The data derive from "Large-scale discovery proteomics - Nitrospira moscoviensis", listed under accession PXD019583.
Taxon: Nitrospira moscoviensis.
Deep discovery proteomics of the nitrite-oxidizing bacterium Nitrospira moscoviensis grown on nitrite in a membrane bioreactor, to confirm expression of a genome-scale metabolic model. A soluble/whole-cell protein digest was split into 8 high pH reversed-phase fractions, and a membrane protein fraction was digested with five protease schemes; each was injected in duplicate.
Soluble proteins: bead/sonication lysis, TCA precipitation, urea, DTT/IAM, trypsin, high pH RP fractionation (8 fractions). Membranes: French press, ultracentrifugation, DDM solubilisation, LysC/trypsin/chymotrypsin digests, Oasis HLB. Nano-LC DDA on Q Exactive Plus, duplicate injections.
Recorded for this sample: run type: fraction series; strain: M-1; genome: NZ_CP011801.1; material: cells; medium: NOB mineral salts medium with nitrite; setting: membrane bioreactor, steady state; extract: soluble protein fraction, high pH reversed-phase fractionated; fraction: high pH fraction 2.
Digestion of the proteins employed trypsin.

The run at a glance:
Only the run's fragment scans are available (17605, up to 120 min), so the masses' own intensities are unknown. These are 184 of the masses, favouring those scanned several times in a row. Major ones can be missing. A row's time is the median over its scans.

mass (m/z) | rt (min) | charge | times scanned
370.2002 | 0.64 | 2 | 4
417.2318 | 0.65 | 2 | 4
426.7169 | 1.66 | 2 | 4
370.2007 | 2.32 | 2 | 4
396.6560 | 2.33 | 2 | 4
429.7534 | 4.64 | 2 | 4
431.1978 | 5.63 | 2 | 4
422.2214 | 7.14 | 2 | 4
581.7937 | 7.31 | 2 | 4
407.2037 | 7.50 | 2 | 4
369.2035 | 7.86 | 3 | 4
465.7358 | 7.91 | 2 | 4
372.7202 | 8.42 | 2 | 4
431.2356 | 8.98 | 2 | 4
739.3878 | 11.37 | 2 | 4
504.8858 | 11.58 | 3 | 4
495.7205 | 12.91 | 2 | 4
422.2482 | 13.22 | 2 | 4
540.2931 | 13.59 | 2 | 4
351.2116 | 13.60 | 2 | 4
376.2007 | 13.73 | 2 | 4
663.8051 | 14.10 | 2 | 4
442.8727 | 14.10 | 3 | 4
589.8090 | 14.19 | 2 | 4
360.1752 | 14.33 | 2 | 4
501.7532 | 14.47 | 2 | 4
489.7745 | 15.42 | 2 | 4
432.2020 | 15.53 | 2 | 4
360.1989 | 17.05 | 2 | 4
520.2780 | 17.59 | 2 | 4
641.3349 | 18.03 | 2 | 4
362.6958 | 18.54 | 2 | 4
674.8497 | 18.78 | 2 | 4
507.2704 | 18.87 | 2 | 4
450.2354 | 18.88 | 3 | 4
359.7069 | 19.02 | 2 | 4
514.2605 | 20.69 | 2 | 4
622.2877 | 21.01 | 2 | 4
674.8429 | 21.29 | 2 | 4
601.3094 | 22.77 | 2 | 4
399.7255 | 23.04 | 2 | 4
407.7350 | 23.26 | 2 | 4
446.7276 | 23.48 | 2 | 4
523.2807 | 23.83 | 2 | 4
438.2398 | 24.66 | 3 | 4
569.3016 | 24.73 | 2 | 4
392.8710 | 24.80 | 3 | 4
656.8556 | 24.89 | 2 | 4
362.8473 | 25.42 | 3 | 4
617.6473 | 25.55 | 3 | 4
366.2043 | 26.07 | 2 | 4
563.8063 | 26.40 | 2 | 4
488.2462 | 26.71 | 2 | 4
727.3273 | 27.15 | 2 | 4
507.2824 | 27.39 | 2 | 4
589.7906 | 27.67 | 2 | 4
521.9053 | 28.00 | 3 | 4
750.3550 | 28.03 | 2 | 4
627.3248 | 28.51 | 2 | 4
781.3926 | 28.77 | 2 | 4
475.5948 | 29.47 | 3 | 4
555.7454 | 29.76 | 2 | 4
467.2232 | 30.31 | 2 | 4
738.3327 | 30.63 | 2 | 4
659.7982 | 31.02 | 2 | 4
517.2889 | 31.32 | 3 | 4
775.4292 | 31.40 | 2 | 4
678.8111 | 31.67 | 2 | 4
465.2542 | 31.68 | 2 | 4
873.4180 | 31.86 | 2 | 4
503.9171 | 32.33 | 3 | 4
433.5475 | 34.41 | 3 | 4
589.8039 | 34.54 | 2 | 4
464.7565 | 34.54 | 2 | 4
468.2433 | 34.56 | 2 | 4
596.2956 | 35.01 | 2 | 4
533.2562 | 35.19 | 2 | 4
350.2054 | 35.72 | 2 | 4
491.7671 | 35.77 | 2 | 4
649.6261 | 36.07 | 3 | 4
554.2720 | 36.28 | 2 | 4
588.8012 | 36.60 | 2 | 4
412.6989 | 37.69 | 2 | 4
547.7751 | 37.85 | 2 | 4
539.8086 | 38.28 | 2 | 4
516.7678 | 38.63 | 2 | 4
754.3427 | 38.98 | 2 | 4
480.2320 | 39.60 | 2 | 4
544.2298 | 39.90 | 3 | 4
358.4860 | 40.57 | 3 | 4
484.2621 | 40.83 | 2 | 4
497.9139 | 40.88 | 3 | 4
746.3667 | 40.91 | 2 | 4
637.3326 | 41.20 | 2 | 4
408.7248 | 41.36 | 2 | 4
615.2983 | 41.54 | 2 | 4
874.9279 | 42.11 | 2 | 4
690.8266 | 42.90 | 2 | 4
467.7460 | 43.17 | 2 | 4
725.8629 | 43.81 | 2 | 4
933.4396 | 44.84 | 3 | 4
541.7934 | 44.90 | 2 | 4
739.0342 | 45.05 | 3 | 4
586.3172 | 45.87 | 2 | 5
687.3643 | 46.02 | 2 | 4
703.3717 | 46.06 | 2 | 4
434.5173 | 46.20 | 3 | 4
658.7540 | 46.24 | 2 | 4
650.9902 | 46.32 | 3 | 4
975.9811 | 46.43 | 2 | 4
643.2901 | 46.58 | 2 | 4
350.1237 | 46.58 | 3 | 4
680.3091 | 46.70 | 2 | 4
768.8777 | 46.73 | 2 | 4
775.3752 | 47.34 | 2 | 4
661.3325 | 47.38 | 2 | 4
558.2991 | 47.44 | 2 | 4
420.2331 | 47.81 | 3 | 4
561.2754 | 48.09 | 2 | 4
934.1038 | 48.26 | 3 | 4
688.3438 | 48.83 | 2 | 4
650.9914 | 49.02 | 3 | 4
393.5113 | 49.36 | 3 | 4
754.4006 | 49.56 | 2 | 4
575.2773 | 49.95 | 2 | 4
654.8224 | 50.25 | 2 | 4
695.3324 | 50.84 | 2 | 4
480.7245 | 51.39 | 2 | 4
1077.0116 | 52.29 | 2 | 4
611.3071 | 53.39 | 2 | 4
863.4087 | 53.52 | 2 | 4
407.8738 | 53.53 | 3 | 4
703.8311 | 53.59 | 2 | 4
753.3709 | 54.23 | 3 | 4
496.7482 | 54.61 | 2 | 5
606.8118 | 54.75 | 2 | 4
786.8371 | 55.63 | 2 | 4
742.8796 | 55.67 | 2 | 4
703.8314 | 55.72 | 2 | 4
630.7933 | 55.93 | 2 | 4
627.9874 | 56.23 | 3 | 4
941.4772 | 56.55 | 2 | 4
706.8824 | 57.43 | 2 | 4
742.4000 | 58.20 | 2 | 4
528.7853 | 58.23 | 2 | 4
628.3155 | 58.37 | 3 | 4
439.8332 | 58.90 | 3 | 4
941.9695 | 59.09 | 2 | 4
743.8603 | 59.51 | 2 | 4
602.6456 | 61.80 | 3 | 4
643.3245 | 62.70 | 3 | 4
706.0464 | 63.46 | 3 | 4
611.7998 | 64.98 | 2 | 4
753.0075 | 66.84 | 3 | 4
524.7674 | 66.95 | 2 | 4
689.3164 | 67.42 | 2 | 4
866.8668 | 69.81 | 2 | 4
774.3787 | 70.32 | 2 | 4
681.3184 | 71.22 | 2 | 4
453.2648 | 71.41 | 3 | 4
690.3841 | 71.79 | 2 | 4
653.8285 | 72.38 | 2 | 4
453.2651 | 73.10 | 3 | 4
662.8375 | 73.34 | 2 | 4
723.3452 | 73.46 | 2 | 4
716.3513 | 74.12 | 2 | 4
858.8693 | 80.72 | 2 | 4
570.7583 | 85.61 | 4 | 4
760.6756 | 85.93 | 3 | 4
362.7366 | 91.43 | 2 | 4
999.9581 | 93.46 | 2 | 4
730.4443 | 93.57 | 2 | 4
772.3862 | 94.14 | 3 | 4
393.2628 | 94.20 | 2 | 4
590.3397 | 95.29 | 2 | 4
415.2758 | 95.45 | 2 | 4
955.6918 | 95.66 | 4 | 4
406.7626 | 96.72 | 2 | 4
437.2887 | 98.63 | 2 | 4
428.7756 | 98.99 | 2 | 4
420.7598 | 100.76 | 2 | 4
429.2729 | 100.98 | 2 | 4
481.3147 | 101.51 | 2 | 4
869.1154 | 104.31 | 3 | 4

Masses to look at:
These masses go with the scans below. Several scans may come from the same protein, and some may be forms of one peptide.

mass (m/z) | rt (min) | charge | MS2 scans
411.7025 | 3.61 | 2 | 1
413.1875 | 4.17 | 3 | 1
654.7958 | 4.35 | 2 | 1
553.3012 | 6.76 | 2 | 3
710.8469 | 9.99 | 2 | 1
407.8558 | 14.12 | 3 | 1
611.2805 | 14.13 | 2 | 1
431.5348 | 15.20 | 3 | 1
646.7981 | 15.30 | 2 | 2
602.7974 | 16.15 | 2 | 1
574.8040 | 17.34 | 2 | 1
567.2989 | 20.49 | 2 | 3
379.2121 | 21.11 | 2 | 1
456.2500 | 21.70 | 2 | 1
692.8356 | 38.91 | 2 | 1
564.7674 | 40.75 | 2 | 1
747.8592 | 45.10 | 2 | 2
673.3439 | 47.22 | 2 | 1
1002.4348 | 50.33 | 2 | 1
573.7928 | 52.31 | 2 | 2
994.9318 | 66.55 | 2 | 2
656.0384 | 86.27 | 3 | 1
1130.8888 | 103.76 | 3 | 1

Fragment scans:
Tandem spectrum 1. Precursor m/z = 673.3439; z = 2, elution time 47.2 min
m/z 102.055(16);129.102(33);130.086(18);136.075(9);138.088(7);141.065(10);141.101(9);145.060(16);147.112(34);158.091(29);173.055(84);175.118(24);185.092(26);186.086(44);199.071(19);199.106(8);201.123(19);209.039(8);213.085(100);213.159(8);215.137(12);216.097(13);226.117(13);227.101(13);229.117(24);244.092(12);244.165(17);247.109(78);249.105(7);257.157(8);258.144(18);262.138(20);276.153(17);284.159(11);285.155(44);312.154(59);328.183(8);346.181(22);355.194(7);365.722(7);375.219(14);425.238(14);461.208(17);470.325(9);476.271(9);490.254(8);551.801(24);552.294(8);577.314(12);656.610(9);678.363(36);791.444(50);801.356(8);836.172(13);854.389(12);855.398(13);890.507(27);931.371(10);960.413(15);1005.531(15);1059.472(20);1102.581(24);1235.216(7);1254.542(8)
Peak annotations: 147.112 is y1 +K, 276.153 is y2 +E, 375.219 is y3 +V, 476.271 is y4 +T, 577.314 is y5 +T, 678.363 is y6 +T, 791.444 is y7 +I, 890.507 is y8 +V, 1005.531 is y9 +D, 1102.581 is y10 +P, 551.801 is y10(2+), 173.055 is b2 +DG, 244.092 is b3 +A, 129.102 is y1-H2O, 130.086 is y1-NH3, 258.144 is y2-H2O, 145.060 is a2, 216.097 is a3, 226.117 is internal GAP, 312.154 is internal PDV, 328.183 is internal DVI, 425.238 is internal PDVI, 102.055 is immonium E
Interpretation: DGAPDVITTTVEK
Conf.: 0.99

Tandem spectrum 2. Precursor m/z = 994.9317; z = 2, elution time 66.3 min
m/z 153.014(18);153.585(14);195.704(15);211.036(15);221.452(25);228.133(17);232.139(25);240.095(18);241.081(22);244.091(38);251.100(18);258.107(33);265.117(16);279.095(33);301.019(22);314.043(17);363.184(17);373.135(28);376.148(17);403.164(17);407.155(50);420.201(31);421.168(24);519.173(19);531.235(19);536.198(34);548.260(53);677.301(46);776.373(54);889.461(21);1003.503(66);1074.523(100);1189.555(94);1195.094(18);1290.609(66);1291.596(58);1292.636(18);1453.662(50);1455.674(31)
Peak annotations: 232.139 is y2 +GR, 363.184 is y3 +M, 420.201 is y4 +G, 548.260 is y5 +Q, 677.301 is y6 +E, 776.373 is y7 +V, 889.461 is y8 +I, 1003.503 is y9 +N, 1074.523 is y10 +A, 1189.555 is y11 +N[Deamidated], 1290.609 is y12 +T, 1453.662 is y13 +Y, 279.095 is b2 +YD, 407.155 is b3 +Q, 536.198 is b4 +E, 531.235 is y5-NH3, 519.173 is b4-NH3, 251.100 is a2, 228.133 is internal NI, 244.091 is internal DQ, 258.107 is internal QE, 265.117 is internal YT, 373.135 is internal DQE, 421.168 is internal QEY
Interpretation: YDQEYTN[Deamidated]ANIVEQGMGR
Conf.: 0.99

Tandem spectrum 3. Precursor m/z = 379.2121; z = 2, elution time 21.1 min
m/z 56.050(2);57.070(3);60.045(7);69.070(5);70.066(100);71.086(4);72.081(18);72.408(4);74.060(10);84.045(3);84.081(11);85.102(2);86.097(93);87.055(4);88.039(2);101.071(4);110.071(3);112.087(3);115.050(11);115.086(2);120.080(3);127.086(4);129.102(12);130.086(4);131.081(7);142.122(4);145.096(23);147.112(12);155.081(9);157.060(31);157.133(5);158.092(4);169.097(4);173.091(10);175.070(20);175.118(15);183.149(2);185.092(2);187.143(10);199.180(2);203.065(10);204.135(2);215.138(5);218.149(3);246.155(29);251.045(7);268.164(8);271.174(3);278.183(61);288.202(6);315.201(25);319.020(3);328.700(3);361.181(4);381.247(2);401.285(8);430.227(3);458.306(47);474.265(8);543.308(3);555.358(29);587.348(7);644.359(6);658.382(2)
Peak annotations: 175.118 is y1 +R, 288.202 is y2 +L, 401.285 is y3 +L, 458.306 is y4 +G, 555.358 is y5 +P, 278.183 is y5(2+), 203.065 is b2 +SD, 158.092 is y1-NH3, 271.174 is y2-NH3, 60.045 is a1, 175.070 is a2, 127.086 is internal PG-CO, 155.081 is internal PG, 268.164 is internal PGL, 381.247 is internal PGLL, 70.066 is immonium P, 86.097 is immonium L/I, 88.039 is immonium D, 112.087 is immonium R-NH3
Interpretation: SDPGLLR
Conf.: 0.99

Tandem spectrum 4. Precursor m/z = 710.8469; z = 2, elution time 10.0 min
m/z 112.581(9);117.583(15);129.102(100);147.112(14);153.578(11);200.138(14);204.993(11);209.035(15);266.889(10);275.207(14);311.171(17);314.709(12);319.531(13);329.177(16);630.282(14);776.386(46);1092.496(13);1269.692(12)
Peak annotations: 147.112 is y1 +K, 275.207 is y2 +K, 776.386 is y7, 1092.496 is y10 +ANM, 200.138 is b2 +AK, 329.177 is b3 +E, 129.102 is y1-H2O, 311.171 is b3-H2O
Interpretation: AKEANMPGDTMKK
Conf.: 0.90

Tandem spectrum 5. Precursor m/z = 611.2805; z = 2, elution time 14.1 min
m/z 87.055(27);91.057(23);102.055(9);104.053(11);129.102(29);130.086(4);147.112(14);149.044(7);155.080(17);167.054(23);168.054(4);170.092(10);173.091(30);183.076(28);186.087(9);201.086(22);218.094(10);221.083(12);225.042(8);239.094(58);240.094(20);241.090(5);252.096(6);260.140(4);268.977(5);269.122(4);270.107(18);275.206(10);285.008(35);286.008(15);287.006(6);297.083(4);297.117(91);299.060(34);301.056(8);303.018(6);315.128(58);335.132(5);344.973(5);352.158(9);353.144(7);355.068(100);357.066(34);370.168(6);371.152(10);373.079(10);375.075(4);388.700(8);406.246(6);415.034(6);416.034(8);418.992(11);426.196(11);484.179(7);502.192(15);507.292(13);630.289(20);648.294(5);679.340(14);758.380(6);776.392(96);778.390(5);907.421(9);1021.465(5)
Against scan 4, this peptide measures about 199.13 Da lighter. Recurring here: scan 4's y1, y2 and y7.
Peak annotations: 147.112 is y1 +K, 275.206 is y2 +K, 406.246 is y3 +M, 507.292 is y4 +T, 679.340 is y6 +GD, 776.392 is y7 +P, 388.700 is y7(2+), 1021.465 is y9 +NM, 201.086 is b2 +EA, 315.128 is b3 +N, 129.102 is y1-H2O, 130.086 is y1-NH3, 758.380 is y7-H2O, 183.076 is b2-H2O, 297.117 is b3-H2O, 102.055 is a1, 173.091 is a2, 270.107 is internal PGD, 371.152 is internal PGDT, 502.192 is internal PGDTM, 630.289 is internal PGDTMK, 87.055 is immonium N, 104.053 is immonium M
Interpretation: EANMPGDTMKK
Conf.: 0.99

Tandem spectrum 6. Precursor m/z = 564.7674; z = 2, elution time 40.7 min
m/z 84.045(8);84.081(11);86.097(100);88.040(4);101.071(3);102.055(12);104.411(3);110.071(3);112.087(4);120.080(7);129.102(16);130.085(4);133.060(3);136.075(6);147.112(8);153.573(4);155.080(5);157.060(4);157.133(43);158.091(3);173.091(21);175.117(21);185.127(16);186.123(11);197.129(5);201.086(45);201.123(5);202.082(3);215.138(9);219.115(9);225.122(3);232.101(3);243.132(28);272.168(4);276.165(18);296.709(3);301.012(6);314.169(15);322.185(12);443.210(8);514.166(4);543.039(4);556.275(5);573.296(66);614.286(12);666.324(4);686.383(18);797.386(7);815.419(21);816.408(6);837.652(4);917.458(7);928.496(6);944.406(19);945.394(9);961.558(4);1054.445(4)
Peak annotations: 175.117 is y1 +R, 322.185 is y2 +F, 614.286 is y4 +YE, 944.406 is y7 +SNE, 185.127 is b2 +AL, 158.091 is y1-NH3, 157.133 is a2, 84.045 is immonium E-H2O, 86.097 is immonium L/I, 102.055 is immonium E, 112.087 is immonium R-NH3, 120.080 is immonium F, 136.075 is immonium Y
Interpretation: ALSNEYEFR
Conf.: 0.50
Lower-ranked matches: another sequence or form, probability 0.50
Another precursor seems to contribute: AEIEIPAETR, 2+, precursor 564.80. Ions: 201.086 is b2, 276.165 is y2, 314.169 is b3, 443.210 is b4, 573.296 is y5, 815.419 is y7, 928.496 is y8

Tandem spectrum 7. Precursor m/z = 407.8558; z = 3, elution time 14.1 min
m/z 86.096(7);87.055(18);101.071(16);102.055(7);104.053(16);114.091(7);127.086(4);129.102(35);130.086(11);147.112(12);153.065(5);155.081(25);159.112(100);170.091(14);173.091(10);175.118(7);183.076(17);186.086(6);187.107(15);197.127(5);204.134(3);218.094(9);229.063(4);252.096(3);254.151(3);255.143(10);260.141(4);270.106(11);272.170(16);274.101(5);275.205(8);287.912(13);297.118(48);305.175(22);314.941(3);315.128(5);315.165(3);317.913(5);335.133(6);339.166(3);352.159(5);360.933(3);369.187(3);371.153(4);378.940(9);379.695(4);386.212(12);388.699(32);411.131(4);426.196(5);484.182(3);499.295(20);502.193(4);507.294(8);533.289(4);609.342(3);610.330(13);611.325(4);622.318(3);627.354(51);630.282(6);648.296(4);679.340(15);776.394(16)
Same neutral mass as scan 5, in a different charge state and at about the same time. Recurring here: scan 5's b3, y1, y2, y4, y6, y7 and y7(2+).
Peak annotations: 147.112 is y1 +K, 275.205 is y2 +K, 507.294 is y4 +TM, 254.151 is y4(2+), 622.318 is y5 +D, 679.340 is y6 +G, 776.394 is y7 +P, 388.699 is y7(2+), 315.128 is b3 +EAN, 129.102 is y1-H2O, 130.086 is y1-NH3, 379.695 is y7-H2O(2+), 183.076 is b2-H2O, 297.118 is b3-H2O, 102.055 is a1, 173.091 is a2, 270.106 is internal PGD, 274.101 is internal GDT, 371.153 is internal PGDT, 502.193 is internal PGDTM, 630.282 is internal PGDTMK, 87.055 is immonium N, 104.053 is immonium M
Interpretation: EANMPGDTMKK
Conf.: 0.99

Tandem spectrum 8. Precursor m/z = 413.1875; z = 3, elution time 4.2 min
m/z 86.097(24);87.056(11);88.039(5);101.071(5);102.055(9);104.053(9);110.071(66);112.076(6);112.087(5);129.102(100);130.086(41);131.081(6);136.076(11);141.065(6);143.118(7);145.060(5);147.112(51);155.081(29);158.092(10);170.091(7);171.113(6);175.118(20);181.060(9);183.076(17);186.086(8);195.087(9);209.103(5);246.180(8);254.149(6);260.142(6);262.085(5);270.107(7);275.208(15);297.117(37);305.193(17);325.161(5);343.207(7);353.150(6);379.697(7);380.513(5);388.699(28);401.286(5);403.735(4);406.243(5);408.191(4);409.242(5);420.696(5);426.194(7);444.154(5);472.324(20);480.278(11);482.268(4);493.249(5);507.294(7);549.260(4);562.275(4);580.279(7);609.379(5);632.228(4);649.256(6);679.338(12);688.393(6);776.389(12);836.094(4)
Relative to scan 5, the neutral mass is about 15.99 Da heavier. Recurring here: that scan's y1, y2, y3, y4, y6, y7 and y7(2+).
Peak annotations: 147.112 is y1 +K, 275.208 is y2 +K, 406.243 is y3 +M, 507.294 is y4 +T, 254.149 is y4(2+), 679.338 is y6 +GD, 776.389 is y7 +P, 388.699 is y7(2+), 129.102 is y1-H2O, 130.086 is y1-NH3, 379.697 is y7-H2O(2+), 183.076 is b2-H2O, 297.117 is b3-H2O, 444.154 is b4-H2O, 102.055 is a1, 270.107 is internal PGD, 87.056 is immonium N, 88.039 is immonium D, 104.053 is immonium M
Interpretation: EANM[Oxidation]PGDTMKK
Conf.: 0.99

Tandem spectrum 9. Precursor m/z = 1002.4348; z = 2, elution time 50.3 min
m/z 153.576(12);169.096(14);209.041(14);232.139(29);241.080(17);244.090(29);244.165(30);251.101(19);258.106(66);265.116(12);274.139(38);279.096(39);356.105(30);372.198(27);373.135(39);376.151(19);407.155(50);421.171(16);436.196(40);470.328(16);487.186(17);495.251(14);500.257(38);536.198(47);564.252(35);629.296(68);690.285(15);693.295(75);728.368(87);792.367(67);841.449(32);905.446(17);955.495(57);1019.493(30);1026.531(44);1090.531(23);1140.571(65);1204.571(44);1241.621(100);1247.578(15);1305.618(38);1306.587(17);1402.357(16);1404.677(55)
Against scan 2, the neutral mass is about 15.01 Da heavier. The peaks in common include scan 2's b2, b3, b4 and y2. Moved by the same mass: that scan's y11 to 1204.571, y12 to 1305.618.
Peak annotations: 232.139 is y2 +GR, 436.196 is y4 +GM[Oxidation], 564.252 is y5 +Q, 693.295 is y6 +E, 792.367 is y7 +V, 905.446 is y8 +I, 1019.493 is y9 +N, 1090.531 is y10 +A, 1204.571 is y11 +N, 1305.618 is y12 +T, 279.096 is b2 +YD, 407.155 is b3 +Q, 536.198 is b4 +E, 372.198 is y4-CH4SO, 500.257 is y5-CH4SO, 629.296 is y6-CH4SO, 728.368 is y7-CH4SO, 841.449 is y8-CH4SO, 955.495 is y9-CH4SO, 1026.531 is y10-CH4SO, 1140.571 is y11-CH4SO, 1241.621 is y12-CH4SO, 1404.677 is y13-CH4SO, 251.101 is a2, 373.135 is internal DQE, 421.171 is internal QEY
Interpretation: YDQEYTNANIVEQGM[Oxidation]GR
Conf.: 0.99

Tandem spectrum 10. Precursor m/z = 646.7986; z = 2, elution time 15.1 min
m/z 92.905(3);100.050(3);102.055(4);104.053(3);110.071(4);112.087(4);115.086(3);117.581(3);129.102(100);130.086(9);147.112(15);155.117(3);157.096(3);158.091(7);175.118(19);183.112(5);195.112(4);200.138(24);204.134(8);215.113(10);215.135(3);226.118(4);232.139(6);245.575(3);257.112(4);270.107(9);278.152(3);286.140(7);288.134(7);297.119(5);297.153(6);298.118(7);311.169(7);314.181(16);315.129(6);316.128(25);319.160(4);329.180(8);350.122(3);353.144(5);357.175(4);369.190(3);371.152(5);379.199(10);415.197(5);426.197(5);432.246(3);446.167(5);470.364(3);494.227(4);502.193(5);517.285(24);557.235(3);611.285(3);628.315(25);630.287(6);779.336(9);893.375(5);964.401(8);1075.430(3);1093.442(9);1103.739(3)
Relative to scan 4, the neutral mass is about 128.10 Da lighter. Shared peaks include scan 4's b2, b3 and y1.
Peak annotations: 147.112 is y1 +K, 278.152 is y2 +M, 379.199 is y3 +T, 494.227 is y4 +D, 779.336 is y7 +MPG, 893.375 is y8 +N, 611.285 is y11(2+) +KEA, 200.138 is b2 +AK, 329.180 is b3 +E, 129.102 is y1-H2O, 130.086 is y1-NH3, 630.287 is y6-H2O, 183.112 is b2-NH3, 311.169 is b3-H2O, 270.107 is internal PGD, 297.119 is internal EAN-H2O, 315.129 is internal EAN, 371.152 is internal PGDT, 446.167 is internal EANM, 502.193 is internal PGDTM, 102.055 is immonium E, 104.053 is immonium M
Interpretation: AKEANMPGDTMK
Conf.: 0.99

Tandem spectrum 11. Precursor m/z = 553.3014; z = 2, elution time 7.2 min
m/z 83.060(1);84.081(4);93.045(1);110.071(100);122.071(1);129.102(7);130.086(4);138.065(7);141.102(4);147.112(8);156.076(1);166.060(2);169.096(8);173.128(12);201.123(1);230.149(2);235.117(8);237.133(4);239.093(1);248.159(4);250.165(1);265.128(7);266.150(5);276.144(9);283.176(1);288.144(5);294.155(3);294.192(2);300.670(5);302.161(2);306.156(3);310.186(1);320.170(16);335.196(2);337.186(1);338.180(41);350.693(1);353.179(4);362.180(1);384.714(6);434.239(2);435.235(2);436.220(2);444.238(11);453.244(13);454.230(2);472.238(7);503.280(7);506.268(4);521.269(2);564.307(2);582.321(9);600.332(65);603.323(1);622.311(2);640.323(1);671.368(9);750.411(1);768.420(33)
Peak annotations: 147.112 is y1 +K, 248.159 is y2 +T, 503.280 is y5 +PAS, 600.332 is y6 +P, 300.670 is y6(2+), 671.368 is y7 +A, 768.420 is y8 +P, 384.714 is y8(2+), 453.244 is y9(2+) +H, 201.123 is b2 +TV, 338.180 is b3 +H, 435.235 is b4 +P, 506.268 is b5 +A, 603.323 is b6 +P, 302.161 is b6(2+), 350.693 is b7(2+) +P, 129.102 is y1-H2O, 130.086 is y1-NH3, 230.149 is y2-H2O, 582.321 is y6-H2O, 750.411 is y8-H2O, 444.238 is y9-H2O(2+), 320.170 is b3-H2O, 173.128 is a2, 310.186 is a3, 141.102 is internal PA-CO, 169.096 is internal PA, 235.117 is internal HP, 237.133 is internal VH, 266.150 is internal PAP, 306.156 is internal HPA, 337.186 is internal APPA, 353.179 is internal PPAS, 434.239 is internal PAPPA, 454.230 is internal PPAST, 521.269 is internal PAPPAS, 84.081 is immonium K-NH3, 110.071 is immonium H
Interpretation: TVHPAPPASTK
Conf.: 0.99

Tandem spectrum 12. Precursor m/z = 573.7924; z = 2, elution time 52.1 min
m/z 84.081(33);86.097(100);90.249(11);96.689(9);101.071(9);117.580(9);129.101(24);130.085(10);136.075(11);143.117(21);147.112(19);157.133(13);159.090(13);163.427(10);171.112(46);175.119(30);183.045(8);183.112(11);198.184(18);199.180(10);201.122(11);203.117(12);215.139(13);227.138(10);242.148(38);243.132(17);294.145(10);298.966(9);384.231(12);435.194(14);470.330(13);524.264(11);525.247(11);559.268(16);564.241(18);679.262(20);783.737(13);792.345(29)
Peak annotations: 175.119 is y1 +R, 435.194 is y3 +ME, 564.241 is y4 +E, 679.262 is y5 +D, 792.345 is y6 +I, 524.264 is y9(2+) +AAL, 171.112 is b2 +VA, 242.148 is b3 +A, 143.117 is a2, 86.097 is immonium L/I
Interpretation: VAALIDEMER
Conf.: 0.99

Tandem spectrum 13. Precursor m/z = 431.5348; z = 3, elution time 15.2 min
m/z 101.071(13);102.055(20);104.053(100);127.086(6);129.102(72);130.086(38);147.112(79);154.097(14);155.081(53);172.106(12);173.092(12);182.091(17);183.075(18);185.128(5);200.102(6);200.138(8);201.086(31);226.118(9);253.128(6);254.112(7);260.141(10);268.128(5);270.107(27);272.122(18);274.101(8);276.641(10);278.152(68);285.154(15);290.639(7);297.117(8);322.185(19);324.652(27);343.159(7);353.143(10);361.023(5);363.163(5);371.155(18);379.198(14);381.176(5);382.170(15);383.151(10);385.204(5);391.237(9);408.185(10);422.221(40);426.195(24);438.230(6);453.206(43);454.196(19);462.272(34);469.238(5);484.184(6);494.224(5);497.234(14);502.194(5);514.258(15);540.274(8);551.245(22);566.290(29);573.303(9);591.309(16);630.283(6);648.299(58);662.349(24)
The same neutral mass as scan 10, in a different charge state and at about the same time. Recurring here: scan 10's b2, y1, y2, y3 and y4.
Peak annotations: 147.112 is y1 +K, 278.152 is y2 +M, 379.198 is y3 +T, 494.224 is y4 +D, 551.245 is y5 +G, 648.299 is y6 +P, 324.652 is y6(2+), 200.138 is b2 +AK, 514.258 is b5 +EAN, 129.102 is y1-H2O, 130.086 is y1-NH3, 260.141 is y2-H2O, 630.283 is y6-H2O, 497.234 is b5-NH3, 363.163 is b7-NH3(2+), 270.107 is internal PGD, 274.101 is internal GDT, 371.155 is internal PGDT, 502.194 is internal PGDTM, 102.055 is immonium E, 104.053 is immonium M
Interpretation: AKEANMPGDTMK
Conf.: 0.99

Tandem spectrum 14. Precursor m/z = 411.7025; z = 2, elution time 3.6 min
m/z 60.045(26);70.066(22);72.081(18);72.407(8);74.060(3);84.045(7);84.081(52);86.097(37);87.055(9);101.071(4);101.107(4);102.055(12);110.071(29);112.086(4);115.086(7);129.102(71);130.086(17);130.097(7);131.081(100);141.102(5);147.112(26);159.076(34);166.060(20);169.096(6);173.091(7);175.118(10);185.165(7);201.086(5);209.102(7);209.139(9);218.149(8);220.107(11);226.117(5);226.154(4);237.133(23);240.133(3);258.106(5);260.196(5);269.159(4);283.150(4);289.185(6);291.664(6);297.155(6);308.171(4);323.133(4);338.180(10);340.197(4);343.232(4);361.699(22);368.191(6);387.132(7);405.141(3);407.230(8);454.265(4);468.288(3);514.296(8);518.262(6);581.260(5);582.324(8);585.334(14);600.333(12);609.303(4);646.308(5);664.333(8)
Peak annotations: 147.112 is y1 +K, 260.196 is y2 +L, 407.230 is y3 +M[Oxidation], 664.333 is y5 +EQ, 368.191 is y6(2+) +A, 159.076 is b2 +SA, 129.102 is y1-H2O, 130.086 is y1-NH3, 343.232 is y3-CH4SO, 518.262 is y4-NH3, 600.333 is y5-CH4SO, 60.045 is a1, 131.081 is a2, 387.132 is internal EQM[Oxidation]-H2O, 405.141 is internal EQM[Oxidation], 84.045 is immonium E-H2O, 84.081 is immonium K-NH3, 86.097 is immonium L/I, 101.071 is immonium Q, 101.107 is immonium K, 102.055 is immonium E
Interpretation: SAEQM[Oxidation]LK
Conf.: 0.99
Another precursor seems to contribute: VHAGPAAAK, 2+, precursor 411.23. Ions: 218.149 is y2, 237.133 is b2, 289.185 is y3, 308.171 is b3, 514.296 is y6, 585.334 is y7

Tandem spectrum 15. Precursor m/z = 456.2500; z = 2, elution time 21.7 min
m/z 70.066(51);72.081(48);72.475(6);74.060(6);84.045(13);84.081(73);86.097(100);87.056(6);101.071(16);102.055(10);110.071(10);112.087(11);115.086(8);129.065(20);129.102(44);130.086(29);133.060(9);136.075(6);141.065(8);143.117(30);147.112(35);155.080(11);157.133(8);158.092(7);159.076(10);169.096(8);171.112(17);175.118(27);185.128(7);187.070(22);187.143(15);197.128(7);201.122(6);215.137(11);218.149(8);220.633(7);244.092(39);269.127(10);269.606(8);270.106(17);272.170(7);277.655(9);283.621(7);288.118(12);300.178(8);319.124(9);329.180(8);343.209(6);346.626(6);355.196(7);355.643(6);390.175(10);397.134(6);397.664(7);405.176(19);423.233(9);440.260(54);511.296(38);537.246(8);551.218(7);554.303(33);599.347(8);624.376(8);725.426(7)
Peak annotations: 175.118 is y1 +R, 343.209 is y3 +PA, 440.260 is y4 +P, 220.633 is y4(2+), 511.296 is y5 +A, 624.376 is y6 +L, 725.426 is y7 +T, 187.070 is b2 +GE, 288.118 is b3 +T, 158.092 is y1-NH3, 423.233 is y4-NH3, 270.106 is b3-H2O, 159.076 is a2, 70.066 is immonium P, 74.060 is immonium T, 84.045 is immonium E-H2O, 86.097 is immonium L/I, 102.055 is immonium E, 112.087 is immonium R-NH3
Interpretation: GETLAPPAR
Conf.: 0.99

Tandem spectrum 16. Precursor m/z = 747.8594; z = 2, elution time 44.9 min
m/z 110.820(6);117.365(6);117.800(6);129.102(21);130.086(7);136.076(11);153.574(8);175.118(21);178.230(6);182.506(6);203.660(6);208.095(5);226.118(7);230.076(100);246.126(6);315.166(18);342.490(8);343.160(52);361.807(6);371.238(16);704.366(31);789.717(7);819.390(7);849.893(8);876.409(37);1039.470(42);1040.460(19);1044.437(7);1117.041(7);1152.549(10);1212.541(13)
Peak annotations: 175.118 is y1 +R, 704.366 is y7, 819.390 is y8 +D, 876.409 is y9 +G, 1039.470 is y10 +Y, 1152.549 is y11 +L, 230.076 is b2 +DN, 343.160 is b3 +L, 315.166 is a3, 136.076 is immonium Y
Interpretation: DNLLYGDGTATQAR
Conf.: 0.99

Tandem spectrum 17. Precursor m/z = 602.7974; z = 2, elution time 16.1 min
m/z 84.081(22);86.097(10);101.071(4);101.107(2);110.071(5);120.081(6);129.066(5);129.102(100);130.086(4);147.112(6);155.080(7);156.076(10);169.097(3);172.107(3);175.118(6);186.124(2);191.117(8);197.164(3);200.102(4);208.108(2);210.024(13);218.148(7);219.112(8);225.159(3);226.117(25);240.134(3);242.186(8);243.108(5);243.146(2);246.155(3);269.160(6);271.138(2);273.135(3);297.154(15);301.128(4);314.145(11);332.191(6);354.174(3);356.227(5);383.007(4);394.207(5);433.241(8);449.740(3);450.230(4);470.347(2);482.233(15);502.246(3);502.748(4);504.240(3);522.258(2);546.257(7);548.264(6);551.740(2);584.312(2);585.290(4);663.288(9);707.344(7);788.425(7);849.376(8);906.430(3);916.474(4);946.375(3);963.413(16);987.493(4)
Peak annotations: 147.112 is y1 +K, 218.148 is y2 +A, 332.191 is y3 +N, 433.241 is y4 +T, 548.264 is y5 +D, 663.288 is y6 +D, 849.376 is y7 +W, 963.413 is y8 +N, 546.257 is y9(2+) +K, 242.186 is b2 +LK, 356.227 is b3 +N, 129.102 is y1-H2O, 130.086 is y1-NH3, 946.375 is y8-NH3, 225.159 is b2-NH3, 84.081 is immonium K-NH3, 86.097 is immonium L/I, 101.107 is immonium K
Interpretation: LKNWDDTNAK
Conf.: 0.99

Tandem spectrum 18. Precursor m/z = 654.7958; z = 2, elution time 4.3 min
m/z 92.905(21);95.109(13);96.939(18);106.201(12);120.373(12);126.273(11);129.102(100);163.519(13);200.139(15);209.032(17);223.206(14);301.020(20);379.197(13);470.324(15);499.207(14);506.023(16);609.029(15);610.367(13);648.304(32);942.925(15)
Compared with scan 13, this peptide measures about 15.99 Da heavier. Shared peaks include that scan's b2, y3 and y6.
Peak annotations: 379.197 is y3 +TMK, 648.304 is y6 +PGD, 200.139 is b2 +AK, 129.102 is y1-H2O
Interpretation: AKEANM[Oxidation]PGDTMK
Conf.: 0.90

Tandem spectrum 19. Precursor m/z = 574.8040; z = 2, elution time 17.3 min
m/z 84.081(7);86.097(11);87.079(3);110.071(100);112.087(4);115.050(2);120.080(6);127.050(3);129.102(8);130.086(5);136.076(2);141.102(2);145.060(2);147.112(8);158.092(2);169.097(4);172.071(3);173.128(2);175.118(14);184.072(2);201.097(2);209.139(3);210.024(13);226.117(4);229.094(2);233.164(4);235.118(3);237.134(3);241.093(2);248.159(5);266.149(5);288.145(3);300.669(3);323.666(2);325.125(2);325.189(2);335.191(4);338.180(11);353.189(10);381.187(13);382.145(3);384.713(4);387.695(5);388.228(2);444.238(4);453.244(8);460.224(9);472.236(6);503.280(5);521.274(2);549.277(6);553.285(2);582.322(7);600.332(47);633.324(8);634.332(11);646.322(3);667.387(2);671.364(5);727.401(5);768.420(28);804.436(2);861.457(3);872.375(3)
Against scan 11, the neutral mass is about 43.01 Da heavier. The peaks in common include scan 11's y2, y5, y6, y6(2+), y7, y8, y8(2+) and y9(2+). Moved by the same mass, divided by the ion's charge: that scan's b3 to 381.187, b5 to 549.277, b6 to 646.322, b6(2+) to 323.666.
Peak annotations: 147.112 is y1 +K, 248.159 is y2 +T, 335.191 is y3 +S, 503.280 is y5 +PA, 600.332 is y6 +P, 300.669 is y6(2+), 671.364 is y7 +A, 768.420 is y8 +P, 384.713 is y8(2+), 453.244 is y9(2+) +H, 145.060 is b1 +[Carbamyl]-T, 381.187 is b3 +VH, 549.277 is b5 +PA, 646.322 is b6 +P, 323.666 is b6(2+), 129.102 is y1-H2O, 130.086 is y1-NH3, 582.322 is y6-H2O, 444.238 is y9-H2O(2+), 226.117 is b2-H2O, 460.224 is b4-H2O, 353.189 is a3, 141.102 is internal PA-CO, 169.097 is internal PA, 209.139 is internal VH-CO, 235.118 is internal HP, 237.134 is internal VH, 266.149 is internal PAP, 84.081 is immonium K-NH3, 110.071 is immonium H
Interpretation: [Carbamyl]-TVHPAPPASTK
Conf.: 0.90

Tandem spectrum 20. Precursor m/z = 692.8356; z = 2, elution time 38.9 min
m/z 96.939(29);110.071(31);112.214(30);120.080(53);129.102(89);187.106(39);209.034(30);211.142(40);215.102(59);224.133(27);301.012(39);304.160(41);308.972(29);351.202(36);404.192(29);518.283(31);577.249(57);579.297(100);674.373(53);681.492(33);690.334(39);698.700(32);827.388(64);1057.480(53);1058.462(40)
Peak annotations: 304.160 is y2 +ER, 577.249 is y5 +GSE, 690.334 is y6 +I, 827.388 is y7 +H, 1057.480 is y9 +TE, 215.102 is b2 +DV, 187.106 is a2, 110.071 is immonium H
Interpretation: DVITEHIGSEER
Conf.: 0.99

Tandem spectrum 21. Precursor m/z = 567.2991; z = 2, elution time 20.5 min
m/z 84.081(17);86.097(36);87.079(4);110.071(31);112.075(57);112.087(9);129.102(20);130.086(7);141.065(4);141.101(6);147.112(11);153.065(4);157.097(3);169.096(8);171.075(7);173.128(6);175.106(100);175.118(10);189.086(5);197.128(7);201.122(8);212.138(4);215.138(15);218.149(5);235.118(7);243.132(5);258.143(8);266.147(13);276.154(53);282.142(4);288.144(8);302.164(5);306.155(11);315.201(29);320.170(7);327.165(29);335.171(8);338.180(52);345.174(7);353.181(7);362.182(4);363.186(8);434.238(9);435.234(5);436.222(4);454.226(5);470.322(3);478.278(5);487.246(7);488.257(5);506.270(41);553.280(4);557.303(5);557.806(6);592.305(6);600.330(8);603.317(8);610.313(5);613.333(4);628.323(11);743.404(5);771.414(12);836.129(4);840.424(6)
Relative to scan 11, the neutral mass is about 28.00 Da heavier. Shared peaks include scan 11's b2, b3, b4, b5, b6 and b6(2+). Shifted by that mass: scan 11's y1 to 175.106, y2 to 276.154, y6 to 628.323.
Peak annotations: 175.106 is y1 +K[Formyl], 276.154 is y2 +T, 363.186 is y3 +S, 628.323 is y6 +PPA, 201.122 is b2 +TV, 338.180 is b3 +H, 435.234 is b4 +P, 506.270 is b5 +A, 603.317 is b6 +P, 302.164 is b6(2+), 771.414 is b8 +PA, 157.097 is y1-H2O, 258.143 is y2-H2O, 345.174 is y3-H2O, 610.313 is y6-H2O, 306.155 is y6-NH3(2+), 320.170 is b3-H2O, 488.257 is b5-H2O, 840.424 is b9-H2O, 173.128 is a2, 478.278 is a5, 141.101 is internal PA-CO, 169.096 is internal PA, 171.075 is internal ST-H2O, 189.086 is internal ST, 235.118 is internal HP, 266.147 is internal PAP, 353.181 is internal PPAS, 434.238 is internal PAPPA, 454.226 is internal PPAST, 110.071 is immonium H
Interpretation: TVHPAPPASTK[Formyl]
Conf.: 0.80
Lower-ranked matches: TVHPAPPAST[Formyl]K, probability 0.10

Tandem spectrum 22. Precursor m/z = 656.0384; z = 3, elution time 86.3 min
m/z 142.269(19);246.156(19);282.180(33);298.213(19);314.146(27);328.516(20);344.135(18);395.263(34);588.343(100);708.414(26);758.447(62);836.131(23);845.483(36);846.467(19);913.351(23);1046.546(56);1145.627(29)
Peak annotations: 246.156 is y2 +AR, 588.343 is y6, 758.447 is y8 +GI, 845.483 is y9 +S, 1046.546 is y12 +GGS, 1145.627 is y13 +V, 314.146 is b3 +ANQ, 708.414 is b7, 282.180 is internal PLA, 298.213 is internal LAL, 395.263 is internal PLAL
Interpretation: ANQPLALIVGGSSGIGLATAR
Conf.: 0.90

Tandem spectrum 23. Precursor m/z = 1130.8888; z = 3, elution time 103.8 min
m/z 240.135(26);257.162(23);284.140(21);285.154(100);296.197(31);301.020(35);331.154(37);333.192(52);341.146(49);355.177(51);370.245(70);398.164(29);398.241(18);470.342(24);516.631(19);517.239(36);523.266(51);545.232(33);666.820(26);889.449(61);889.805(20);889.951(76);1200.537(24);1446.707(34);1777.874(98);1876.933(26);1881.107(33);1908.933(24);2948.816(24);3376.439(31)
Peak annotations: 333.192 is y2 +WK, 1777.874 is y14, 889.449 is y14(2+), 1908.933 is y15 +M, 285.154 is b4, 398.241 is b5 +L, 257.162 is a4, 370.245 is a5, 341.146 is internal PNE, 355.177 is internal PWA, 398.164 is internal PNEG, 545.232 is internal PNEGF, 889.951 is y14(2+) M+1
Interpretation: GGIGLPNEGFPWASVMPPWEQHLTVDEIWK
Conf.: 0.60
Lower-ranked matches: another sequence or form, probability 0.40

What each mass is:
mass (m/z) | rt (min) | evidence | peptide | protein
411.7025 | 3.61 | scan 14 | SAEQM[Oxidation]LK | Probable transcriptional regulatory protein NITMOv2_0348 (A0A0K2G732)
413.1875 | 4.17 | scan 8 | EANM[Oxidation]PGDTMKK | Probable transcriptional regulatory protein NITMOv2_0348 (A0A0K2G732)
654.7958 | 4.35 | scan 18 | AKEANM[Oxidation]PGDTMK | Probable transcriptional regulatory protein NITMOv2_0348 (A0A0K2G732)
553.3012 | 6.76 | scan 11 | TVHPAPPASTK | Putative monohem cytochrome c (A0A0K2GGE8)
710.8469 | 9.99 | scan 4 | AKEANMPGDTMKK | Probable transcriptional regulatory protein NITMOv2_0348 (A0A0K2G732)
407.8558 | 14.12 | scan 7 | EANMPGDTMKK | Probable transcriptional regulatory protein NITMOv2_0348 (A0A0K2G732)
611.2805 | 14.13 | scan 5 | EANMPGDTMKK | Probable transcriptional regulatory protein NITMOv2_0348 (A0A0K2G732)
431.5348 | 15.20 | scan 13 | AKEANMPGDTMK | Probable transcriptional regulatory protein NITMOv2_0348 (A0A0K2G732)
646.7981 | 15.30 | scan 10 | AKEANMPGDTMK | Probable transcriptional regulatory protein NITMOv2_0348 (A0A0K2G732)
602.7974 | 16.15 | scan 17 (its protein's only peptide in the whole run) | LKNWDDTNAK | Uncharacterized protein (A0A0K2GEK4) (rests on one peptide)
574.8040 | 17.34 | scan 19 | [Carbamyl]-TVHPAPPASTK | Putative monohem cytochrome c (A0A0K2GGE8)
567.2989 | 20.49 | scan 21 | TVHPAPPASTK[Formyl] (site uncertain) | Putative monohem cytochrome c (A0A0K2GGE8)
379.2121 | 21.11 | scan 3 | SDPGLLR | Uncharacterized protein (A0A0K2GGX9)
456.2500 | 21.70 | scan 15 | GETLAPPAR | Uncharacterized protein (A0A0K2GGX9)
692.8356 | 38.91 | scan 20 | DVITEHIGSEER | Uncharacterized protein (A0A0K2GGX9)
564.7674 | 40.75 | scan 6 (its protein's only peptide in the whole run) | ALSNEYEFR (uncertain) | Putative Glycosyl transferase, group 1 (A0A0K2GG01), if the peptide is right (rests on one peptide)
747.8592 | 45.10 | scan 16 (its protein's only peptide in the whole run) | DNLLYGDGTATQAR | Multidrug resistance ABC transporter ATP-binding and permease (A0A0K2GDZ0) (rests on one peptide)
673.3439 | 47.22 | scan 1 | DGAPDVITTTVEK | nuoB
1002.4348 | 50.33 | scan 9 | YDQEYTNANIVEQGM[Oxidation]GR | Putative monohem cytochrome c (A0A0K2GGE8)
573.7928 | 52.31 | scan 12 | VAALIDEMER | Uncharacterized protein (A0A0K2GGX9)
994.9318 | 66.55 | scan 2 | YDQEYTN[Deamidated]ANIVEQGMGR | Putative monohem cytochrome c (A0A0K2GGE8)
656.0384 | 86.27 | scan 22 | ANQPLALIVGGSSGIGLATAR | Putative 3-oxoacyl-(Acyl-carrier-protein) reductase (A0A0K2GI21)
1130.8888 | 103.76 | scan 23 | GGIGLPNEGFPWASVMPPWEQHLTVDEIWK (uncertain) | Putative monohem cytochrome c (A0A0K2GGE8), if the peptide is right

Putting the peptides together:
- Scans 2, 9, 11, 19 and 21: 2 peptides of Putative monohem cytochrome c (NITMOv2_3641, A0A0K2GGE8). These scans cover residues 173-183 and 206-222 of its 345 residues. Scan 23 may belong here too.
- Scans 3, 12, 15 and 20: 4 peptides of Uncharacterized protein (NITMOv2_3826, A0A0K2GGX9). These scans cover residues 92-103, 349-357 and 420-436 of its 458 residues.
- Scans 4, 5, 7, 8, 10, 13, 14 and 18: 4 peptides of Probable transcriptional regulatory protein NITMOv2_0348 (NITMOv2_0348, A0A0K2G732). These scans cover residues 55-67 and 212-218 of its 252 residues.